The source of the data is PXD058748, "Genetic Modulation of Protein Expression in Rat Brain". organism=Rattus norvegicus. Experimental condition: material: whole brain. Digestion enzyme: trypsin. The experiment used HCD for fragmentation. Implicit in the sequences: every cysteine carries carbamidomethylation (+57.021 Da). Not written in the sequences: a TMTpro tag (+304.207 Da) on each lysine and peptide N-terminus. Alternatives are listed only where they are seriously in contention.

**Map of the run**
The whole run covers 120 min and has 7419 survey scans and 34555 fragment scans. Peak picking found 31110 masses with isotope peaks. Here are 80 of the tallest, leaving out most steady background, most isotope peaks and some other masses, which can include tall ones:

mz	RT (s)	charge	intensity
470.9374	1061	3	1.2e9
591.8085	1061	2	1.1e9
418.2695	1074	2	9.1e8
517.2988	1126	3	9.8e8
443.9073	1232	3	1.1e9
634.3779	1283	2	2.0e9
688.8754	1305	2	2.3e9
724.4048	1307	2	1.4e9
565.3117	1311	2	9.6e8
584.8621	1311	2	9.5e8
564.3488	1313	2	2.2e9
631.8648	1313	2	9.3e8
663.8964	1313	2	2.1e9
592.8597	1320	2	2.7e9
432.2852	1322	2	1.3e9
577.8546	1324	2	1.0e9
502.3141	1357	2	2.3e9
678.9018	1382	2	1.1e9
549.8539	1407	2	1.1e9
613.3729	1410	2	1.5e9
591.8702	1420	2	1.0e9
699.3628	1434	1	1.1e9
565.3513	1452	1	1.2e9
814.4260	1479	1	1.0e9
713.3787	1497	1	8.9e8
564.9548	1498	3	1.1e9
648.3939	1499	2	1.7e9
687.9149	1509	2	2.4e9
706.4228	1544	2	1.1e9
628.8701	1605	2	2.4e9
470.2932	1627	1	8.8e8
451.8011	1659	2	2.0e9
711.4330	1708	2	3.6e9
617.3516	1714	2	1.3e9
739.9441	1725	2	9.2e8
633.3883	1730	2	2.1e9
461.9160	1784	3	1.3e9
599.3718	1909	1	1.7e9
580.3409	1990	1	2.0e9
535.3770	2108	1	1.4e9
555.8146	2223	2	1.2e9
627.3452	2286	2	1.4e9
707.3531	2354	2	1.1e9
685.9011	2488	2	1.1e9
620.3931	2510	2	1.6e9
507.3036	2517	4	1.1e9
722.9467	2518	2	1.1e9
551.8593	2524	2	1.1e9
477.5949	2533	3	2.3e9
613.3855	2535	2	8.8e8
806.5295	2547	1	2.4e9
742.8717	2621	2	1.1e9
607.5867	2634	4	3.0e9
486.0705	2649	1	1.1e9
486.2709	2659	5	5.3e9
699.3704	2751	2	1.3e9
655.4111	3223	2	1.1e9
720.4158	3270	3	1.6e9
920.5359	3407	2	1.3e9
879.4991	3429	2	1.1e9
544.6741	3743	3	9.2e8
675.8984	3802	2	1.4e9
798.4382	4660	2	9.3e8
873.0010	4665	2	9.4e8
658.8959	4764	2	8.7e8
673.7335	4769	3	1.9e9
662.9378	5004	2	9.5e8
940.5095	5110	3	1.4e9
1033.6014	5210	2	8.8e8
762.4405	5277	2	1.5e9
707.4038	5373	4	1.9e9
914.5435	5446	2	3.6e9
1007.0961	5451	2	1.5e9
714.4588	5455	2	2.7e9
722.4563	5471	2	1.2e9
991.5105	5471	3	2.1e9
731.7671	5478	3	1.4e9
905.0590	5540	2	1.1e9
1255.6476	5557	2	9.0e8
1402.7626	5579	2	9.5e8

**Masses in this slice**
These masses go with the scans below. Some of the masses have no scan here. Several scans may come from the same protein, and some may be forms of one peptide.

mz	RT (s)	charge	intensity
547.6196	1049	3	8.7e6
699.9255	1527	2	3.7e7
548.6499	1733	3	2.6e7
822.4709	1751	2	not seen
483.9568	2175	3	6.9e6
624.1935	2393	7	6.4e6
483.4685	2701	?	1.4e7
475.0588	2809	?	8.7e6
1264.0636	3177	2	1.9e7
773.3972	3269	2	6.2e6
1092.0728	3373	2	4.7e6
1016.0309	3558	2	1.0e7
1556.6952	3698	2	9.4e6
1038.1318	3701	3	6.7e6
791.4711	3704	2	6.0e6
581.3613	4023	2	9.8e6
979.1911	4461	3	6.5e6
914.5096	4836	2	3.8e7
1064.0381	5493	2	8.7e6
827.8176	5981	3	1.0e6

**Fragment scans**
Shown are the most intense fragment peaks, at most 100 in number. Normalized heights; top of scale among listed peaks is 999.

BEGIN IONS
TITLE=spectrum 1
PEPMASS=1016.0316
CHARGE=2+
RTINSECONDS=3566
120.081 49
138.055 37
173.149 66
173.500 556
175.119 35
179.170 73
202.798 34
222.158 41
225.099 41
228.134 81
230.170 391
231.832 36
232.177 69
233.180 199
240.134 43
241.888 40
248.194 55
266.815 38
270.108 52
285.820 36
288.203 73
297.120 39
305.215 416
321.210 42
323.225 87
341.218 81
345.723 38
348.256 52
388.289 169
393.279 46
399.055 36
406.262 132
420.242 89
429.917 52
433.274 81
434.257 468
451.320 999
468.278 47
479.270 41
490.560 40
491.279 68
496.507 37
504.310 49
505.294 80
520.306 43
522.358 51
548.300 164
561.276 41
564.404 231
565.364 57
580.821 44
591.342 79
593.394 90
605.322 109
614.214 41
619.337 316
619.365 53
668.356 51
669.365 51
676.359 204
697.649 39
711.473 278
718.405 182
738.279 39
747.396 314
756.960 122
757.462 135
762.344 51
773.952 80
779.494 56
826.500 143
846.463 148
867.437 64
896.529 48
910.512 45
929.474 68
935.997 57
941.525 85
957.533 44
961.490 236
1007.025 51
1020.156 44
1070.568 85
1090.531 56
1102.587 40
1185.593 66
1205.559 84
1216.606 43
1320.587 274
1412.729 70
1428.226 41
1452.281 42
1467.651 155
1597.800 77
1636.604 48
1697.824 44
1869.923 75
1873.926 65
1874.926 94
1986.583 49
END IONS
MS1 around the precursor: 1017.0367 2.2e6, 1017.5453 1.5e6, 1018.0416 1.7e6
Best match: EGGAGAVDEDDFIK
Assignment confidence: confident
Assignments: immonium F 120.081, internal-GAV 228.134, whole tag 305.215, a1 406.262, b1 434.257, y1 451.320, b2 491.279, a3 520.306, b3 548.300, y2 564.404, a4 591.342, b4 619.337, b5 676.359, y3 711.473, b6 747.396, y4 826.500, b7 846.463, y5 941.525, b8 961.490, parent-H2O 2+ 1007.025, y6 1070.568, b9 1090.531, y7 1185.593, b10 1205.559, b11 1320.587, y10 1412.729, b12 1467.651, y13 1597.800

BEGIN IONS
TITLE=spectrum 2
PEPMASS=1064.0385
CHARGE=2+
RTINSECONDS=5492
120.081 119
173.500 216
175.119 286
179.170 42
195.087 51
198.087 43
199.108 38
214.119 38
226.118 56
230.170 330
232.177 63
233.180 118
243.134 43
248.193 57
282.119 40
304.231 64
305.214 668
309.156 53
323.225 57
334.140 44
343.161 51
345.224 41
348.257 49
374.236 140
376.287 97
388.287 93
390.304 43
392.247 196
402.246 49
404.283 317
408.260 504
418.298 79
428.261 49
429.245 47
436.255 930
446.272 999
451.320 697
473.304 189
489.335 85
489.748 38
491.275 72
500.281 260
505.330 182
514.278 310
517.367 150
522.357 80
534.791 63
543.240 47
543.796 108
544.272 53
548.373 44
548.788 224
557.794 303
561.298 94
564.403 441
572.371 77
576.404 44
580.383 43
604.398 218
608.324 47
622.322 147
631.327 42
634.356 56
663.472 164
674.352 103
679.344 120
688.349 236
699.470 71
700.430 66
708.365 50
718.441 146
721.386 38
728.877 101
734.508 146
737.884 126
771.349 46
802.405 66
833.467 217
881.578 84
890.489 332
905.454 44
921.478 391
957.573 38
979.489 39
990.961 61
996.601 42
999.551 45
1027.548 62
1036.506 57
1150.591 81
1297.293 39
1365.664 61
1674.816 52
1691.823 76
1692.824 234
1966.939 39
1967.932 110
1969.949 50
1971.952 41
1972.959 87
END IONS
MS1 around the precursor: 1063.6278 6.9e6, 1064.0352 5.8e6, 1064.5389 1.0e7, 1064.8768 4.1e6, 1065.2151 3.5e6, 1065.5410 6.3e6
Best match: MPTQSELDNVFDTGLR
Assignment confidence: confident
Assignments: immonium F 120.081, y1 175.119, whole tag 305.214, internal-LDN 343.161, y3 345.224, a1 408.260, y4-H2O 428.261, y4-NH3 429.245, b1 436.255, y4 446.272, internal-PTQSE 543.240, y5-NH3 544.272, y5 561.298, b3 634.356, y6 708.365, y8 921.478, y9 1036.506, y12 1365.664, y15 1691.823

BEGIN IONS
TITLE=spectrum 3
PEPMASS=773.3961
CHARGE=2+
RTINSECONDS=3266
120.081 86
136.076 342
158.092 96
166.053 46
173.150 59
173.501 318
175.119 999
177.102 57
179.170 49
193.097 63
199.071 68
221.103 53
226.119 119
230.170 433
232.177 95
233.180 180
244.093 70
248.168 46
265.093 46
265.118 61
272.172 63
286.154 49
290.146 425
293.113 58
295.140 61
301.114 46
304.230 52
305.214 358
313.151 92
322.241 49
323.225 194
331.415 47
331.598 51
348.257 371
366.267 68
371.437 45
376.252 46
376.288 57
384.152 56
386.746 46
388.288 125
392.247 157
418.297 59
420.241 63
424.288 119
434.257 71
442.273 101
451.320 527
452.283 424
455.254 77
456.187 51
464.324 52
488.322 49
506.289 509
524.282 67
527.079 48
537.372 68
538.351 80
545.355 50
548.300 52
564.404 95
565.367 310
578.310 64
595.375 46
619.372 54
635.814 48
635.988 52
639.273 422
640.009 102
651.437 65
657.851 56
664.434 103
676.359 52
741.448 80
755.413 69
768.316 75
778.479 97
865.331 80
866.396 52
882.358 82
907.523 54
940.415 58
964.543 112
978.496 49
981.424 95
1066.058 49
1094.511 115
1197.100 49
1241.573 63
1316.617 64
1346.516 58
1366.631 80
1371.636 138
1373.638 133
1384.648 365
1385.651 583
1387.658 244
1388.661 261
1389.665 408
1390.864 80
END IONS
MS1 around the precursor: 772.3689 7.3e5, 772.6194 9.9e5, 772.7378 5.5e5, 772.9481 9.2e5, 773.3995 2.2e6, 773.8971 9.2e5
Best match: FLVNEGYEDR
Assignment confidence: confident
Assignments: immonium F 120.081, immonium Y 136.076, y1-NH3 158.092, y1 175.119, y2 290.146, internal-NEG 301.114, whole tag 305.214, a1 424.288, b1 452.283, a2 537.372, b2 565.367, y5 639.273, b3 664.434, y6 768.316, b4 778.479, y7-NH3 865.331, y7 882.358, b5 907.523, b6 964.543, y8 981.424, y9 1094.511

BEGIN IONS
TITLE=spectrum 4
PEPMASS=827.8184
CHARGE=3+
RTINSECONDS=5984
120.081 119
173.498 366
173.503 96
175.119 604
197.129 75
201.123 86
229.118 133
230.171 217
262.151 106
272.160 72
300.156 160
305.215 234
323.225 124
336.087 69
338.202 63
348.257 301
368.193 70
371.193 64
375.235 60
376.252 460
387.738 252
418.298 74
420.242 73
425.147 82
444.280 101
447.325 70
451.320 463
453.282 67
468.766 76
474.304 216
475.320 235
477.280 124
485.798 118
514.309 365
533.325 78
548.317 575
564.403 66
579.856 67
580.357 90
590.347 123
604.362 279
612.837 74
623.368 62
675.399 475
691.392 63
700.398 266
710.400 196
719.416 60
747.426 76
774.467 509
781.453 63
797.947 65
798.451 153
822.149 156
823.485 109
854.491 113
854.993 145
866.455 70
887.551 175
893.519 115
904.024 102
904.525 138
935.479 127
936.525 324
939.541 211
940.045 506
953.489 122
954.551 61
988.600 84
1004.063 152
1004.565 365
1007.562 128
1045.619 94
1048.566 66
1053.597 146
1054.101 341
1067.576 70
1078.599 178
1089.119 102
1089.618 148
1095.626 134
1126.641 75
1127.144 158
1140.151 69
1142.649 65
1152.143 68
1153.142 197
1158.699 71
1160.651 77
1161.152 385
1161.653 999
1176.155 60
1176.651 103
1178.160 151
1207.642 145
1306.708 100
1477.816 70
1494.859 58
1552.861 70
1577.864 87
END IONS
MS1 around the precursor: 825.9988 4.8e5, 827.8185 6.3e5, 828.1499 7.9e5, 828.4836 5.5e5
Best match: AVEAVLTGLVEAAPRPEVLSR
Assignment confidence: confident
Assignments: y1 175.119, internal-LS 201.123, internal-VE 229.118, y2 262.151, internal-LTG 272.160, internal-VEA 300.156, whole tag 305.215, a1 348.257, internal-VEAA 371.193, y3 375.235, b1 376.252, y7-NH3 2+ 420.242, a2 447.325, y8-NH3 2+ 468.766, y4 474.304, b2 475.320, y8 2+ 477.280, y10 2+ 548.317, b3 604.362, y11 2+ 612.837, b4 675.399, y6 700.398, y13-NH3 2+ 710.400, y14 2+ 747.426, b5 774.467, y15 2+ 797.947, y16 2+ 854.491, y16 2+ M+1 854.993, b6 887.551, y17 2+ 904.024, y17 2+ M+1 904.525, y8-NH3 936.525, y18 2+ 939.541, b16 2+ 940.045, b7 988.600, y19 2+ 1004.063, b17 2+ 1004.565, y9-NH3 1007.562, b8 1045.619, y20 2+ 1053.597, b18 2+ 1054.101, y10-NH3 1078.599, y10 1095.626, b9 1158.699, y11-NH3 1207.642, y12-NH3 1306.708, y15-NH3 1577.864

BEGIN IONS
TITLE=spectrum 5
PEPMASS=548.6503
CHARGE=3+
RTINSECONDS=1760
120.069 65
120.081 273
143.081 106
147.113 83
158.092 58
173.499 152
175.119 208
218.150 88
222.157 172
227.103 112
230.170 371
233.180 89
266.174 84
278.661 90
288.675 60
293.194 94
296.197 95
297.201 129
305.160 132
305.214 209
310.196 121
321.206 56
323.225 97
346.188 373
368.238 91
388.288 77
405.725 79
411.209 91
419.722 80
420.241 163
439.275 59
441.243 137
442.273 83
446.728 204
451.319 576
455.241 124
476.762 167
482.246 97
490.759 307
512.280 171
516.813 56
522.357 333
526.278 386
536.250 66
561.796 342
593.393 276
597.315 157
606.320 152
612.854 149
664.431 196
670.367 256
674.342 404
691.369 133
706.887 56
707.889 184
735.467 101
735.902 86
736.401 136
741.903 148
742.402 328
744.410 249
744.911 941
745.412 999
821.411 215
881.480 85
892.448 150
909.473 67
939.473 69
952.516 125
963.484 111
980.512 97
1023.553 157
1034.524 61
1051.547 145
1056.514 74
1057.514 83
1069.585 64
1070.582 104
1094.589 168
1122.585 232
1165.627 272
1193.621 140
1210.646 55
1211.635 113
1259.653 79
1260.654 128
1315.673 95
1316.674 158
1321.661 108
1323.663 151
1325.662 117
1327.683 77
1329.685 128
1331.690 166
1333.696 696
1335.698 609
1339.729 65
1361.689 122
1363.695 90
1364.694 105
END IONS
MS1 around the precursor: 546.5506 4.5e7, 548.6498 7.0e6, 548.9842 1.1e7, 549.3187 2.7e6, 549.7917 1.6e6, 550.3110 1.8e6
Best match: DRDFAAAAAK
Assignment confidence: confident
Assignments: immonium F 120.081, b2 2+ 288.675, y3 2+ 297.201, whole tag 305.214, b3 2+ 346.188, y5 2+ 368.238, b4-NH3 2+ 411.209, b4 2+ 419.722, b1 420.241, b5-NH3 2+ 446.728, y1 451.319, b5 2+ 455.241, b6-NH3 2+ 482.246, b6 2+ 490.759, y2 522.357, b7 2+ 526.278, b8 2+ 561.796, y3 593.393, b9 2+ 597.315, y9 2+ 612.854, y4 664.431, b3-NH3 674.342, b3 691.369, y5 735.467, b4-NH3 821.411, a5 881.480, b5-NH3 892.448, b5 909.473, a6 952.516, b6-NH3 963.484, b6 980.512, a7 1023.553, b7-NH3 1034.524, b7 1051.547, a8 1094.589, b8 1122.585, a9 1165.627, b9 1193.621

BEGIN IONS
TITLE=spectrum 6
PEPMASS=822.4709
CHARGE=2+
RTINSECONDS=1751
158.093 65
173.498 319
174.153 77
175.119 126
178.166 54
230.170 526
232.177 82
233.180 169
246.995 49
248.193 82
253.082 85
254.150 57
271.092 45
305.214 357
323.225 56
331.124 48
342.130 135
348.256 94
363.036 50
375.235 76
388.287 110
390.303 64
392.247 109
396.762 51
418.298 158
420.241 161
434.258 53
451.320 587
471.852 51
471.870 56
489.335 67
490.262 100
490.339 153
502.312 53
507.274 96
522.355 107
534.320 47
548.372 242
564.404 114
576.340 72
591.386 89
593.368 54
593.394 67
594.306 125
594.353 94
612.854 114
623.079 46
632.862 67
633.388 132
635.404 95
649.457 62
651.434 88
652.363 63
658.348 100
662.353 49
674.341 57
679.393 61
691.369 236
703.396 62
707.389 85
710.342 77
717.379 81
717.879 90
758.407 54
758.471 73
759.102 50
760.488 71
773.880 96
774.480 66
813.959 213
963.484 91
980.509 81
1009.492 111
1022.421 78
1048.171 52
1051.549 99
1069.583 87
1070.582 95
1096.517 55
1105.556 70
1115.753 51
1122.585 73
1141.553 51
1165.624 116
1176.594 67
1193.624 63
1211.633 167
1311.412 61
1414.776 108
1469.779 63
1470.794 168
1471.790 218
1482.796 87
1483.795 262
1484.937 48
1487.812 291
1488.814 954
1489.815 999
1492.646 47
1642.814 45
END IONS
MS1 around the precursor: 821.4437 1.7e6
The same neutral mass as scan 5, at another charge and at about the same time. Shared peaks include that scan's b6, b7, b8, b9, y1, y2, y3 and y9 2+.
Best match: DRDFAAAAAK
Assignment confidence: confident
Assignments: whole tag 305.214, a1 392.247, b1 420.241, y1 451.320, y2 522.355, b2 576.340, y3 593.394, y9 2+ 612.854, b3-NH3 674.341, b3 691.369, parent-NH3 2+ 813.959, b6-NH3 963.484, b6 980.509, b7 1051.549, b8-NH3 1105.556, b8 1122.585, a9 1165.624, b9-NH3 1176.594, b9 1193.624

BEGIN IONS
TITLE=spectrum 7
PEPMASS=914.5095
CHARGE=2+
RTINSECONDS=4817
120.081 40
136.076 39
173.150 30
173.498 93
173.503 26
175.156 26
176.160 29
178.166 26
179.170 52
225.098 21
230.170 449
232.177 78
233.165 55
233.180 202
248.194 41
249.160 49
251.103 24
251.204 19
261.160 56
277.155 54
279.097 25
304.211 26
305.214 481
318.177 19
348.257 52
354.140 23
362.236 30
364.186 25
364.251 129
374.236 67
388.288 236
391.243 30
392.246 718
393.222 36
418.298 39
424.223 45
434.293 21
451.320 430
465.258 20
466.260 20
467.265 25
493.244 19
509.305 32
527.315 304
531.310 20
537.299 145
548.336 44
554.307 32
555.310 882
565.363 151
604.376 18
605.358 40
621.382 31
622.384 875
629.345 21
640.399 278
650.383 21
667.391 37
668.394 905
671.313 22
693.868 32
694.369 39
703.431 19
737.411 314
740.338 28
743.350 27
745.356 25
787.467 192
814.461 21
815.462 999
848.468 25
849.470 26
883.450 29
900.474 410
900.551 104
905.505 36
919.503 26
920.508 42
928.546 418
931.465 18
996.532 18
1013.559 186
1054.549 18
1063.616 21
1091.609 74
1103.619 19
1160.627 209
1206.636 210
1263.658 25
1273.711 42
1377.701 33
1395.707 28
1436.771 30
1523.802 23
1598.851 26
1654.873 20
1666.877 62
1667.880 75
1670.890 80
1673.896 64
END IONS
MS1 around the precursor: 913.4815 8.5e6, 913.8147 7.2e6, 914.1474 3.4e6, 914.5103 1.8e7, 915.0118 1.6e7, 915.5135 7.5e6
Best match: SYIFIYDGNK
Assignment confidence: confident
Assignments: immonium F 120.081, immonium Y 136.076, internal-IF-CO 233.165, internal-YI-CO 249.160, internal-YD-CO 251.103, internal-IF 261.160, internal-YI 277.155, internal-YD 279.097, whole tag 305.214, a1 364.251, b1 392.246, internal-YIF 424.223, y1-NH3 434.293, y1 451.320, a2 527.315, b2-H2O 537.299, y2-NH3 548.336, b2 555.310, y2 565.363, y3-H2O 604.376, y3-NH3 605.358, y3 622.384, a3 640.399, b3-H2O 650.383, b3 668.394, y4 737.411, a4 787.467, b4 815.462, y5-NH3 883.450, y5 900.474, a5 900.551, parent-H2O 2+ 905.505, b5 928.546, y6-NH3 996.532, y6 1013.559, a6 1063.616, b6 1091.609, y7 1160.627, b7 1206.636, b8 1263.658, y8 1273.711, b9 1377.701, y9 1436.771

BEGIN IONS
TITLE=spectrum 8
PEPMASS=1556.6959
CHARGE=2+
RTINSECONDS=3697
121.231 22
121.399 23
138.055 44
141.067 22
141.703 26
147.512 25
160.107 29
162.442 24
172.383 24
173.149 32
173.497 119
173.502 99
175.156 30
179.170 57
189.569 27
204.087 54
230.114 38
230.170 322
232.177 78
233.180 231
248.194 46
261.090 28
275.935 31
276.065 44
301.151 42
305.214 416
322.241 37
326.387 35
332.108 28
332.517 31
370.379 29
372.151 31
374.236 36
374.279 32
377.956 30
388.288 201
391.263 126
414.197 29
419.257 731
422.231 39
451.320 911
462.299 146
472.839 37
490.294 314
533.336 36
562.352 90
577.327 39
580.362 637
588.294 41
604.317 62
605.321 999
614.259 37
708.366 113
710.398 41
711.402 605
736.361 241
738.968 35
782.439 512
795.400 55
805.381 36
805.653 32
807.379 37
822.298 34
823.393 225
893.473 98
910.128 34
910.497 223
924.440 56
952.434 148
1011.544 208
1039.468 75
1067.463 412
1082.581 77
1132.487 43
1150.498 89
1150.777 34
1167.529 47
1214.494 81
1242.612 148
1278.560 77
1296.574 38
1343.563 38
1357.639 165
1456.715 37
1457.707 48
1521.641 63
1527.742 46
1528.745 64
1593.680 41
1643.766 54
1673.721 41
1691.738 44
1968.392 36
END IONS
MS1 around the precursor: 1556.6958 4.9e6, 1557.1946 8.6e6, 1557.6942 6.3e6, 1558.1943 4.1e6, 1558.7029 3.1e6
Best match: NADMSEDM[Oxidation]QQDAVDCATQAMEK
Assignment confidence: confident
Assignments: internal-TQ 230.114, internal-ME 261.090, internal-DC 276.065, internal-ATQ 301.151, whole tag 305.214, internal-SED 332.108, internal-QQD 372.151, a1 391.263, internal-QDAV 414.197, b1 419.257, y1 451.320, a2 462.299, b2 490.294, y2-H2O 562.352, a3 577.327, y2 580.362, b3-NH3 588.294, b3 605.321, a4 708.366, y3 711.402, b4 736.361, y4 782.439, a5 795.400, b5-H2O 805.381, b5 823.393, y5-NH3 893.473, y5 910.497, a6 924.440, b6 952.434, y6 1011.544, a7 1039.468, b7 1067.463, y7 1082.581, b8-CH4SO 1150.498, b8 1214.494, y8 1242.612, b9-CH4SO 1278.560, y9 1357.639, y10 1456.715, y10 M+1 1457.707, b11-CH4SO 1521.641, y11 1527.742, y11 M+1 1528.745, b13-CH4SO 1691.738

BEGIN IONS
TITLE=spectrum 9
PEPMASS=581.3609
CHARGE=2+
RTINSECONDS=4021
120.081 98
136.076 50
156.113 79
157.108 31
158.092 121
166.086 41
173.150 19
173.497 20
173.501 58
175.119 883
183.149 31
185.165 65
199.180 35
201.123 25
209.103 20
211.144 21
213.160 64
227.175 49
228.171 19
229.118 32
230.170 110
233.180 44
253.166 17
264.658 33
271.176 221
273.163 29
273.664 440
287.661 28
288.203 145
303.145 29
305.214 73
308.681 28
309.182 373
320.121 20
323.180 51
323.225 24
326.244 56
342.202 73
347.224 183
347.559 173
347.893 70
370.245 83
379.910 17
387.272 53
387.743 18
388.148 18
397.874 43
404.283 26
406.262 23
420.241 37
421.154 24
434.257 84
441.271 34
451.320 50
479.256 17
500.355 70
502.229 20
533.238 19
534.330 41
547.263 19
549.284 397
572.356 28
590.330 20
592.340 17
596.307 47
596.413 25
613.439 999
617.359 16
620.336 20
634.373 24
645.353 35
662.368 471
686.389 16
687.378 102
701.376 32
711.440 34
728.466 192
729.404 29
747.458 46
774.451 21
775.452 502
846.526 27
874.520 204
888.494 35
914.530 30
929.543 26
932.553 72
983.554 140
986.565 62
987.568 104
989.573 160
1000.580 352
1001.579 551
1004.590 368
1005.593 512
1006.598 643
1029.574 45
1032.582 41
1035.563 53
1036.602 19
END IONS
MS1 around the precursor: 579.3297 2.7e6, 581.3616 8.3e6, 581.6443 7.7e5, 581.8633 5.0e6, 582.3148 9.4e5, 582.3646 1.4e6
Best match: EDLLVLR
Assignment confidence: confident
Assignments: y1-H2O 157.108, y1-NH3 158.092, y1 175.119, internal-LV-CO 185.165, internal-LL-CO 199.180, internal-DL-CO 201.123, internal-LV 213.160, internal-LL 227.175, internal-DL 229.118, y2-NH3 271.176, y2 288.203, whole tag 305.214, internal-LLV 326.244, internal-DLL 342.202, y3-NH3 370.245, y3 387.272, a1 406.262, b1 434.257, internal-DLLV 441.271, y4 500.355, b2 549.284, parent-H2O 2+ 572.356, y5-NH3 596.413, y5 613.439, a3 634.373, b3 662.368, y6-NH3 711.440, y6 728.466, a4 747.458, b4 775.452, a5 846.526, b5 874.520

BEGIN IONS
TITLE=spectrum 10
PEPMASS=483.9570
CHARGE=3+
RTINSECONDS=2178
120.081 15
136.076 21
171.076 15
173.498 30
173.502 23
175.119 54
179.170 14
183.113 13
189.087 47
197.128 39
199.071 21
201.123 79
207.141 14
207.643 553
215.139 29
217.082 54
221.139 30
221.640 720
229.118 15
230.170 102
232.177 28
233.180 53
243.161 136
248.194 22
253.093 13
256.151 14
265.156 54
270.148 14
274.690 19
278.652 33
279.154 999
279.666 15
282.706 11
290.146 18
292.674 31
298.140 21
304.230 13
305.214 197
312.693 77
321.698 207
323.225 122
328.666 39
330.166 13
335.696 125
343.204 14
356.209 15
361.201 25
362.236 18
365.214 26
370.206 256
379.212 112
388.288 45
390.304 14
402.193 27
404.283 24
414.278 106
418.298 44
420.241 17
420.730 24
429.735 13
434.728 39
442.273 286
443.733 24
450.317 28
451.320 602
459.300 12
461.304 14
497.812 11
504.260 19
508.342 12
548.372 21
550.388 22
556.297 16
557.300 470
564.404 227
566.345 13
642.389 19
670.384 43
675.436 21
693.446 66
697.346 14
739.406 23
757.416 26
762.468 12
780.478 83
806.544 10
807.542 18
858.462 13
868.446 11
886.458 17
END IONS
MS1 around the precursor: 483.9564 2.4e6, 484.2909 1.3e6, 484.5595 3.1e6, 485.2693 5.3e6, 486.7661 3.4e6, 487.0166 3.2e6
Best match: HDLSELK
Assignment confidence: confident
Assignments: internal-LS-H2O 183.113, internal-SE-CO 189.087, internal-SE-H2O 199.071, internal-LS 201.123, internal-SE 217.082, b1 2+ 221.640, internal-DL 229.118, b2-H2O 2+ 270.148, b2 2+ 279.154, y2 2+ 282.706, whole tag 305.214, internal-LSE 330.166, b3 2+ 335.696, b4-H2O 2+ 370.206, b4 2+ 379.212, a1 414.278, b5-H2O 2+ 434.728, b1 442.273, b5 2+ 443.733, y1 451.320, b2 557.300, y2 564.404, a3 642.389, b3 670.384, y3-H2O 675.436, y3 693.446, b4-H2O 739.406, b4 757.416, y4-H2O 762.468, y4 780.478, a5 858.462, b5-H2O 868.446, b5 886.458

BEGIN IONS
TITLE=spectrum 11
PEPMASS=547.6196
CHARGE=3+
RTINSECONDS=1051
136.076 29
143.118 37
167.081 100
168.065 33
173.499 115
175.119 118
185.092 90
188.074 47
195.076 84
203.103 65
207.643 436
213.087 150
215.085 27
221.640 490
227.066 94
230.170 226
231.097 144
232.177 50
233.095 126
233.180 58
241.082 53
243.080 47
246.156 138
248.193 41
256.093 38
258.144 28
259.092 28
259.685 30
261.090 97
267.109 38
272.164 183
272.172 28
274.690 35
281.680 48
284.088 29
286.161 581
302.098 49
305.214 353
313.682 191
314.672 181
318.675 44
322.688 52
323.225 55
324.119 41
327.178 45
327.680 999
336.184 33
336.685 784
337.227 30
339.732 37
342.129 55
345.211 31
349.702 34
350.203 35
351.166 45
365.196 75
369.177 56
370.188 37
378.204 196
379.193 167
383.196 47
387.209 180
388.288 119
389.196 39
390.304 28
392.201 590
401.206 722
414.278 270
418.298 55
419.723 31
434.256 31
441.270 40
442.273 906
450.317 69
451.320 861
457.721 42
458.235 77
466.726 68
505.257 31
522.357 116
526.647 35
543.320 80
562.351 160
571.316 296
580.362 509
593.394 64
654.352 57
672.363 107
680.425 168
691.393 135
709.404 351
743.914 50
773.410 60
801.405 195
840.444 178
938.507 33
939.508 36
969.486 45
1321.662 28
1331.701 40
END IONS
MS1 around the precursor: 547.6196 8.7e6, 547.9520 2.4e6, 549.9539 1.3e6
Best match: HETEMEEK
Assignment confidence: confident
Assignments: internal-ET-CO 203.103, internal-ET-H2O 213.087, b1 2+ 221.640, internal-ET 231.097, internal-EM-CO 233.095, internal-EE-H2O 241.082, internal-EM-H2O 243.080, internal-EE 259.092, internal-EM 261.090, y2-H2O 2+ 281.680, b2 2+ 286.161, whole tag 305.214, b3-H2O 2+ 327.680, b3 2+ 336.685, b4-H2O 2+ 392.201, b4 2+ 401.206, a1 414.278, b1 442.273, y1 451.320, b5-H2O 2+ 457.721, b5 2+ 466.726, a2 543.320, y2-H2O 562.351, b2 571.316, y2 580.362, b3-H2O 654.352, b3 672.363, y3-H2O 691.393, y3 709.404, a4 773.410, b4 801.405, y4 840.444, y5 969.486

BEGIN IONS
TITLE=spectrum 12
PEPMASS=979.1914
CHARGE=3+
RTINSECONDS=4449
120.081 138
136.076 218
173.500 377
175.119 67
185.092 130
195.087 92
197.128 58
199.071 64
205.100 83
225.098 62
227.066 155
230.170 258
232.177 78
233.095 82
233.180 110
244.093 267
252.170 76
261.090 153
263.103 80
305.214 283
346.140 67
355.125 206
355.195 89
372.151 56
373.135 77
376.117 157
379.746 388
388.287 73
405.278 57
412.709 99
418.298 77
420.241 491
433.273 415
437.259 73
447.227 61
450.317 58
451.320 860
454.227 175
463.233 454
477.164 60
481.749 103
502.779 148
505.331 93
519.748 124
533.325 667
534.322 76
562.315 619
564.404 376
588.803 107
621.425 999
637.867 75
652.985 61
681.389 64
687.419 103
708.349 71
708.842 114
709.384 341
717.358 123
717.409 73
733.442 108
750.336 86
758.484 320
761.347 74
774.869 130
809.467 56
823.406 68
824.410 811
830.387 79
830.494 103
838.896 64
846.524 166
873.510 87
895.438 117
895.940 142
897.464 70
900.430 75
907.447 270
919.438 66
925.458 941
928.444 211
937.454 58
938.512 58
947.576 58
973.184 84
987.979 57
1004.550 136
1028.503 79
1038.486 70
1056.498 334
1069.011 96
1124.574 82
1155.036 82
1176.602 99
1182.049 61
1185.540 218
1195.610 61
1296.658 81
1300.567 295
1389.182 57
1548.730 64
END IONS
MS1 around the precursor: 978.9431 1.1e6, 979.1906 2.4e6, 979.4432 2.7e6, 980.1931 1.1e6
Best match: IDSLITQQAVEHTAGEEQTEK
Assignment confidence: confident
Assignments: whole tag 305.214, b1 418.298, y1 451.320, a2 505.331, b2 533.325, y10 2+ 717.358, b4 733.442, y4 809.467, b5 846.524, y5 938.512, b6 947.576, parent-H2O 3+ 973.184, y7 1124.574, y8 1195.610, y9 1296.658

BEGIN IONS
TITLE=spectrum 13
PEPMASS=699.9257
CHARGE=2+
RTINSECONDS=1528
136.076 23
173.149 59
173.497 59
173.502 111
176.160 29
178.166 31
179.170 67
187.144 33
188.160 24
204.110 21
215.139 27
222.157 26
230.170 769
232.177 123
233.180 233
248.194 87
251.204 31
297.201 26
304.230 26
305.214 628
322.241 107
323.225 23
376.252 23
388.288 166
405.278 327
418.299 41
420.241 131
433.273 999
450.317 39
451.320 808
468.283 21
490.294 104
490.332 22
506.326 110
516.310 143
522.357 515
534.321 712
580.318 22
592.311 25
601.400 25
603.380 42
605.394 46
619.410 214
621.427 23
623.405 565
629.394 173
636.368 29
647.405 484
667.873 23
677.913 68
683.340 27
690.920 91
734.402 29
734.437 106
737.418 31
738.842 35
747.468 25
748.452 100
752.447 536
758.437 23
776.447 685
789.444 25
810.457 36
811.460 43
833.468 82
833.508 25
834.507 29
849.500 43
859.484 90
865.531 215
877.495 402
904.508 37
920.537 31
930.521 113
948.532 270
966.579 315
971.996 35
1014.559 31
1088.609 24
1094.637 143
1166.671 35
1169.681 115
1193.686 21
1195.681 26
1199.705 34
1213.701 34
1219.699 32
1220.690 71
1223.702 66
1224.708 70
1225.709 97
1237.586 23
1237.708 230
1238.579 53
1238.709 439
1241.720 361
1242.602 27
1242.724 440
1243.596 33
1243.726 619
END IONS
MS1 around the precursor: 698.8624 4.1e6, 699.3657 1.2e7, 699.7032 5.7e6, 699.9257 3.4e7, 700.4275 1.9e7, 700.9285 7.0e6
Best match: QTIETAK
Assignment confidence: confident
Assignments: internal-TI-CO 187.144, internal-TI 215.139, whole tag 305.214, a1 405.278, b1 433.273, y1 451.320, a2 506.326, b2-H2O 516.310, y2 522.357, b2 534.321, y3-H2O 605.394, a3 619.410, y3 623.405, b3-H2O 629.394, b3 647.405, parent-H2O 2+ 690.920, y4-H2O 734.437, a4 748.452, y4 752.447, b4-H2O 758.437, b4 776.447, a5 849.500, b5-H2O 859.484, y5 865.531, b5 877.495, a6 920.537, b6-H2O 930.521, b6 948.532, y6 966.579

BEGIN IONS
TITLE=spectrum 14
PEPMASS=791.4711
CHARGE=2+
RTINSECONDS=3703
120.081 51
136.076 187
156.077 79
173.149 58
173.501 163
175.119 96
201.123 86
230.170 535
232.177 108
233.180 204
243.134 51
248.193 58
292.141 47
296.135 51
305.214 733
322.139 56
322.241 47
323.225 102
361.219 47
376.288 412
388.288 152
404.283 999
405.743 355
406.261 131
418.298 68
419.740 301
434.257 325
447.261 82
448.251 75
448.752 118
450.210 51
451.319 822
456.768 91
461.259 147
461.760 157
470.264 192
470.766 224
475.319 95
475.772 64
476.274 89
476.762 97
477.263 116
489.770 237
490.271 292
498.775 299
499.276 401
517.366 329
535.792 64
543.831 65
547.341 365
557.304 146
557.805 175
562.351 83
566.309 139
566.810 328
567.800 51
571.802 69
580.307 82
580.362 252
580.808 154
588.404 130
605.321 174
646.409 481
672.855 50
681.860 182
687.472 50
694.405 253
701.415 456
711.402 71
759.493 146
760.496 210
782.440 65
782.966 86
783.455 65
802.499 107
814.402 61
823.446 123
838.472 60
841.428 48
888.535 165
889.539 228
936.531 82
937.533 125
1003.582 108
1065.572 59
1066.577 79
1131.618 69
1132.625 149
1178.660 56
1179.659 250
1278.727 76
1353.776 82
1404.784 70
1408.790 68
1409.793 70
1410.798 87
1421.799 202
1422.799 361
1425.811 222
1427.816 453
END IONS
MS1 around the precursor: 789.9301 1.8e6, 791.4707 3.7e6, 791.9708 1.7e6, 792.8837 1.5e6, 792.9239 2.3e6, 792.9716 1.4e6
Best match: VLELENEK
Assignment confidence: confident
Assignments: whole tag 305.214, a1 376.288, b1 404.283, y1 451.319, b2 517.366, y2-H2O 562.351, y2 580.362, b3 646.409, y3 694.405, b4 759.493, y4 823.446, b5 888.535, y5 936.531, y6 1065.572, b7 1131.618, y7 1178.660

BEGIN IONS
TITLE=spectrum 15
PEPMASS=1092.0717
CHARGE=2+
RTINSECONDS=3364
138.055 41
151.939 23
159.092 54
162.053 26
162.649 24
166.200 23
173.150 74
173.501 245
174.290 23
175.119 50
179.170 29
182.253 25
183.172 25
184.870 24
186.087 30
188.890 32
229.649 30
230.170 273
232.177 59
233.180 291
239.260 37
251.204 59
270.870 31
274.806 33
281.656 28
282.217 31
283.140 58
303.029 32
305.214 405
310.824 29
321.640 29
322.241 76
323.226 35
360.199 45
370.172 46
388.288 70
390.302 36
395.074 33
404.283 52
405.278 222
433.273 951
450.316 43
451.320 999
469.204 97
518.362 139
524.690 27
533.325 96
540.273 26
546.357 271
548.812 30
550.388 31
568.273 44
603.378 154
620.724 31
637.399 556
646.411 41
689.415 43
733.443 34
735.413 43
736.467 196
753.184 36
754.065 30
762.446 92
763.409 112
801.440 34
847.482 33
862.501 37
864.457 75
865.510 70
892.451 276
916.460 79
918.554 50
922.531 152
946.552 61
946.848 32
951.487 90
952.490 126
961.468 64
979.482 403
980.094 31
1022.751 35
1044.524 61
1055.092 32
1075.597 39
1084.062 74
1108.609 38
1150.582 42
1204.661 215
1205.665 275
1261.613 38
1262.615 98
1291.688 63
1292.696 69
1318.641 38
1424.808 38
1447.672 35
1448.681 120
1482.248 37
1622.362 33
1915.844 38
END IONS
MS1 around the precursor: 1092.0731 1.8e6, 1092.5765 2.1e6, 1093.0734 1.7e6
Best match: QLGCESPGQGEVWK
Assignment confidence: confident
Assignments: immonium W 159.092, internal-GQ 186.087, internal-PGQ 283.140, whole tag 305.214, internal-SPGQ 370.172, a1 405.278, b1 433.273, y1 451.320, internal-PGQGE 469.204, a2 518.362, b2 546.357, internal-PGQGEV 568.273, b3 603.378, y2 637.399, a4 735.413, y3 736.467, b4 763.409, a5 864.457, y4 865.510, b5 892.451, y5 922.531, a6 951.487, b6-H2O 961.468, b6 979.482, y8 1204.661, y8 M+1 1205.665, b9 1261.613, y9 1291.688, y9 M+1 1292.696, b10 1318.641, b11 1447.672

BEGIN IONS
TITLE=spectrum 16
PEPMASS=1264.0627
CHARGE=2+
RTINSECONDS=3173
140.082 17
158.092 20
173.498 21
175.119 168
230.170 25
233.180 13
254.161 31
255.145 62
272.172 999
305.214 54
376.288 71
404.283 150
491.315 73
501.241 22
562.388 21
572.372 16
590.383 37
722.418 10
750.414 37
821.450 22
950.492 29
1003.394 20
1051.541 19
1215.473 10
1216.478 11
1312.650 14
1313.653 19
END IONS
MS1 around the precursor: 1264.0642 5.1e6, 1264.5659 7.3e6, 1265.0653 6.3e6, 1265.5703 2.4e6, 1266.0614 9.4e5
Best match: VSVCAETFNPDEEEDNDPR
Assignment confidence: confident
Assignments: y1-NH3 158.092, y1 175.119, y2-H2O 254.161, y2-NH3 255.145, y2 272.172, whole tag 305.214, a1 376.288, b1 404.283, b2 491.315, y4 501.241, a3 562.388, b3-H2O 572.372, b3 590.383, a4 722.418, b4 750.414, b5 821.450, b6 950.492, y8 1003.394, b7 1051.541, y10 1215.473, y10 M+1 1216.478, b9 1312.650, b9 M+1 1313.653

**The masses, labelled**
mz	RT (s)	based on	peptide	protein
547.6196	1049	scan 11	HETEMEEK	Golgb1
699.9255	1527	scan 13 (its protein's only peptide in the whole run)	QTIETAK	Ppp3cc (rests on one peptide)
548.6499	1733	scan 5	DRDFAAAAAK	Epb41l3
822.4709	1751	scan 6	DRDFAAAAAK	Epb41l3
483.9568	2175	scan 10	HDLSELK	Golgb1
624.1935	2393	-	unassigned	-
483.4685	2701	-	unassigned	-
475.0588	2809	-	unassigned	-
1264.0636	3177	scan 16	VSVCAETFNPDEEEDNDPR	Prkar2a
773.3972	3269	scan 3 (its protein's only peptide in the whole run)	FLVNEGYEDR	Pter (rests on one peptide)
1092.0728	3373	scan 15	QLGCESPGQGEVWK	Als2
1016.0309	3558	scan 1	EGGAGAVDEDDFIK	Clasp2
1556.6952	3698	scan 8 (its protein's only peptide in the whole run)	NADMSEDM[Oxidation]QQDAVDCATQAMEK	Dynll2 (rests on one peptide)
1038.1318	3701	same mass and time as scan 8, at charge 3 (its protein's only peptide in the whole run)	NADMSEDM[Oxidation]QQDAVDCATQAMEK	Dynll2 (rests on one peptide)
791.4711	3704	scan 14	VLELENEK	Golgb1
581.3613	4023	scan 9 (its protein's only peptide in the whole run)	EDLLVLR	Stag1 (rests on one peptide)
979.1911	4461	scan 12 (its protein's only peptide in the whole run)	IDSLITQQAVEHTAGEEQTEK	Arap2 (rests on one peptide)
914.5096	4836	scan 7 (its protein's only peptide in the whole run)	SYIFIYDGNK	Cd47 (rests on one peptide)
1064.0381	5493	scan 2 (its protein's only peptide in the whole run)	MPTQSELDNVFDTGLR	Atg101 (rests on one peptide)
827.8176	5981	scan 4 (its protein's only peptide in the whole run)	AVEAVLTGLVEAAPRPEVLSR	Telo2 (rests on one peptide)

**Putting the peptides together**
- Scans 10, 11 and 14: 3 peptides of Golgin B1 (Golgb1, G3V6A8). These scans cover residues 369-376, 476-483 and 3117-3123 of its 3228 residues.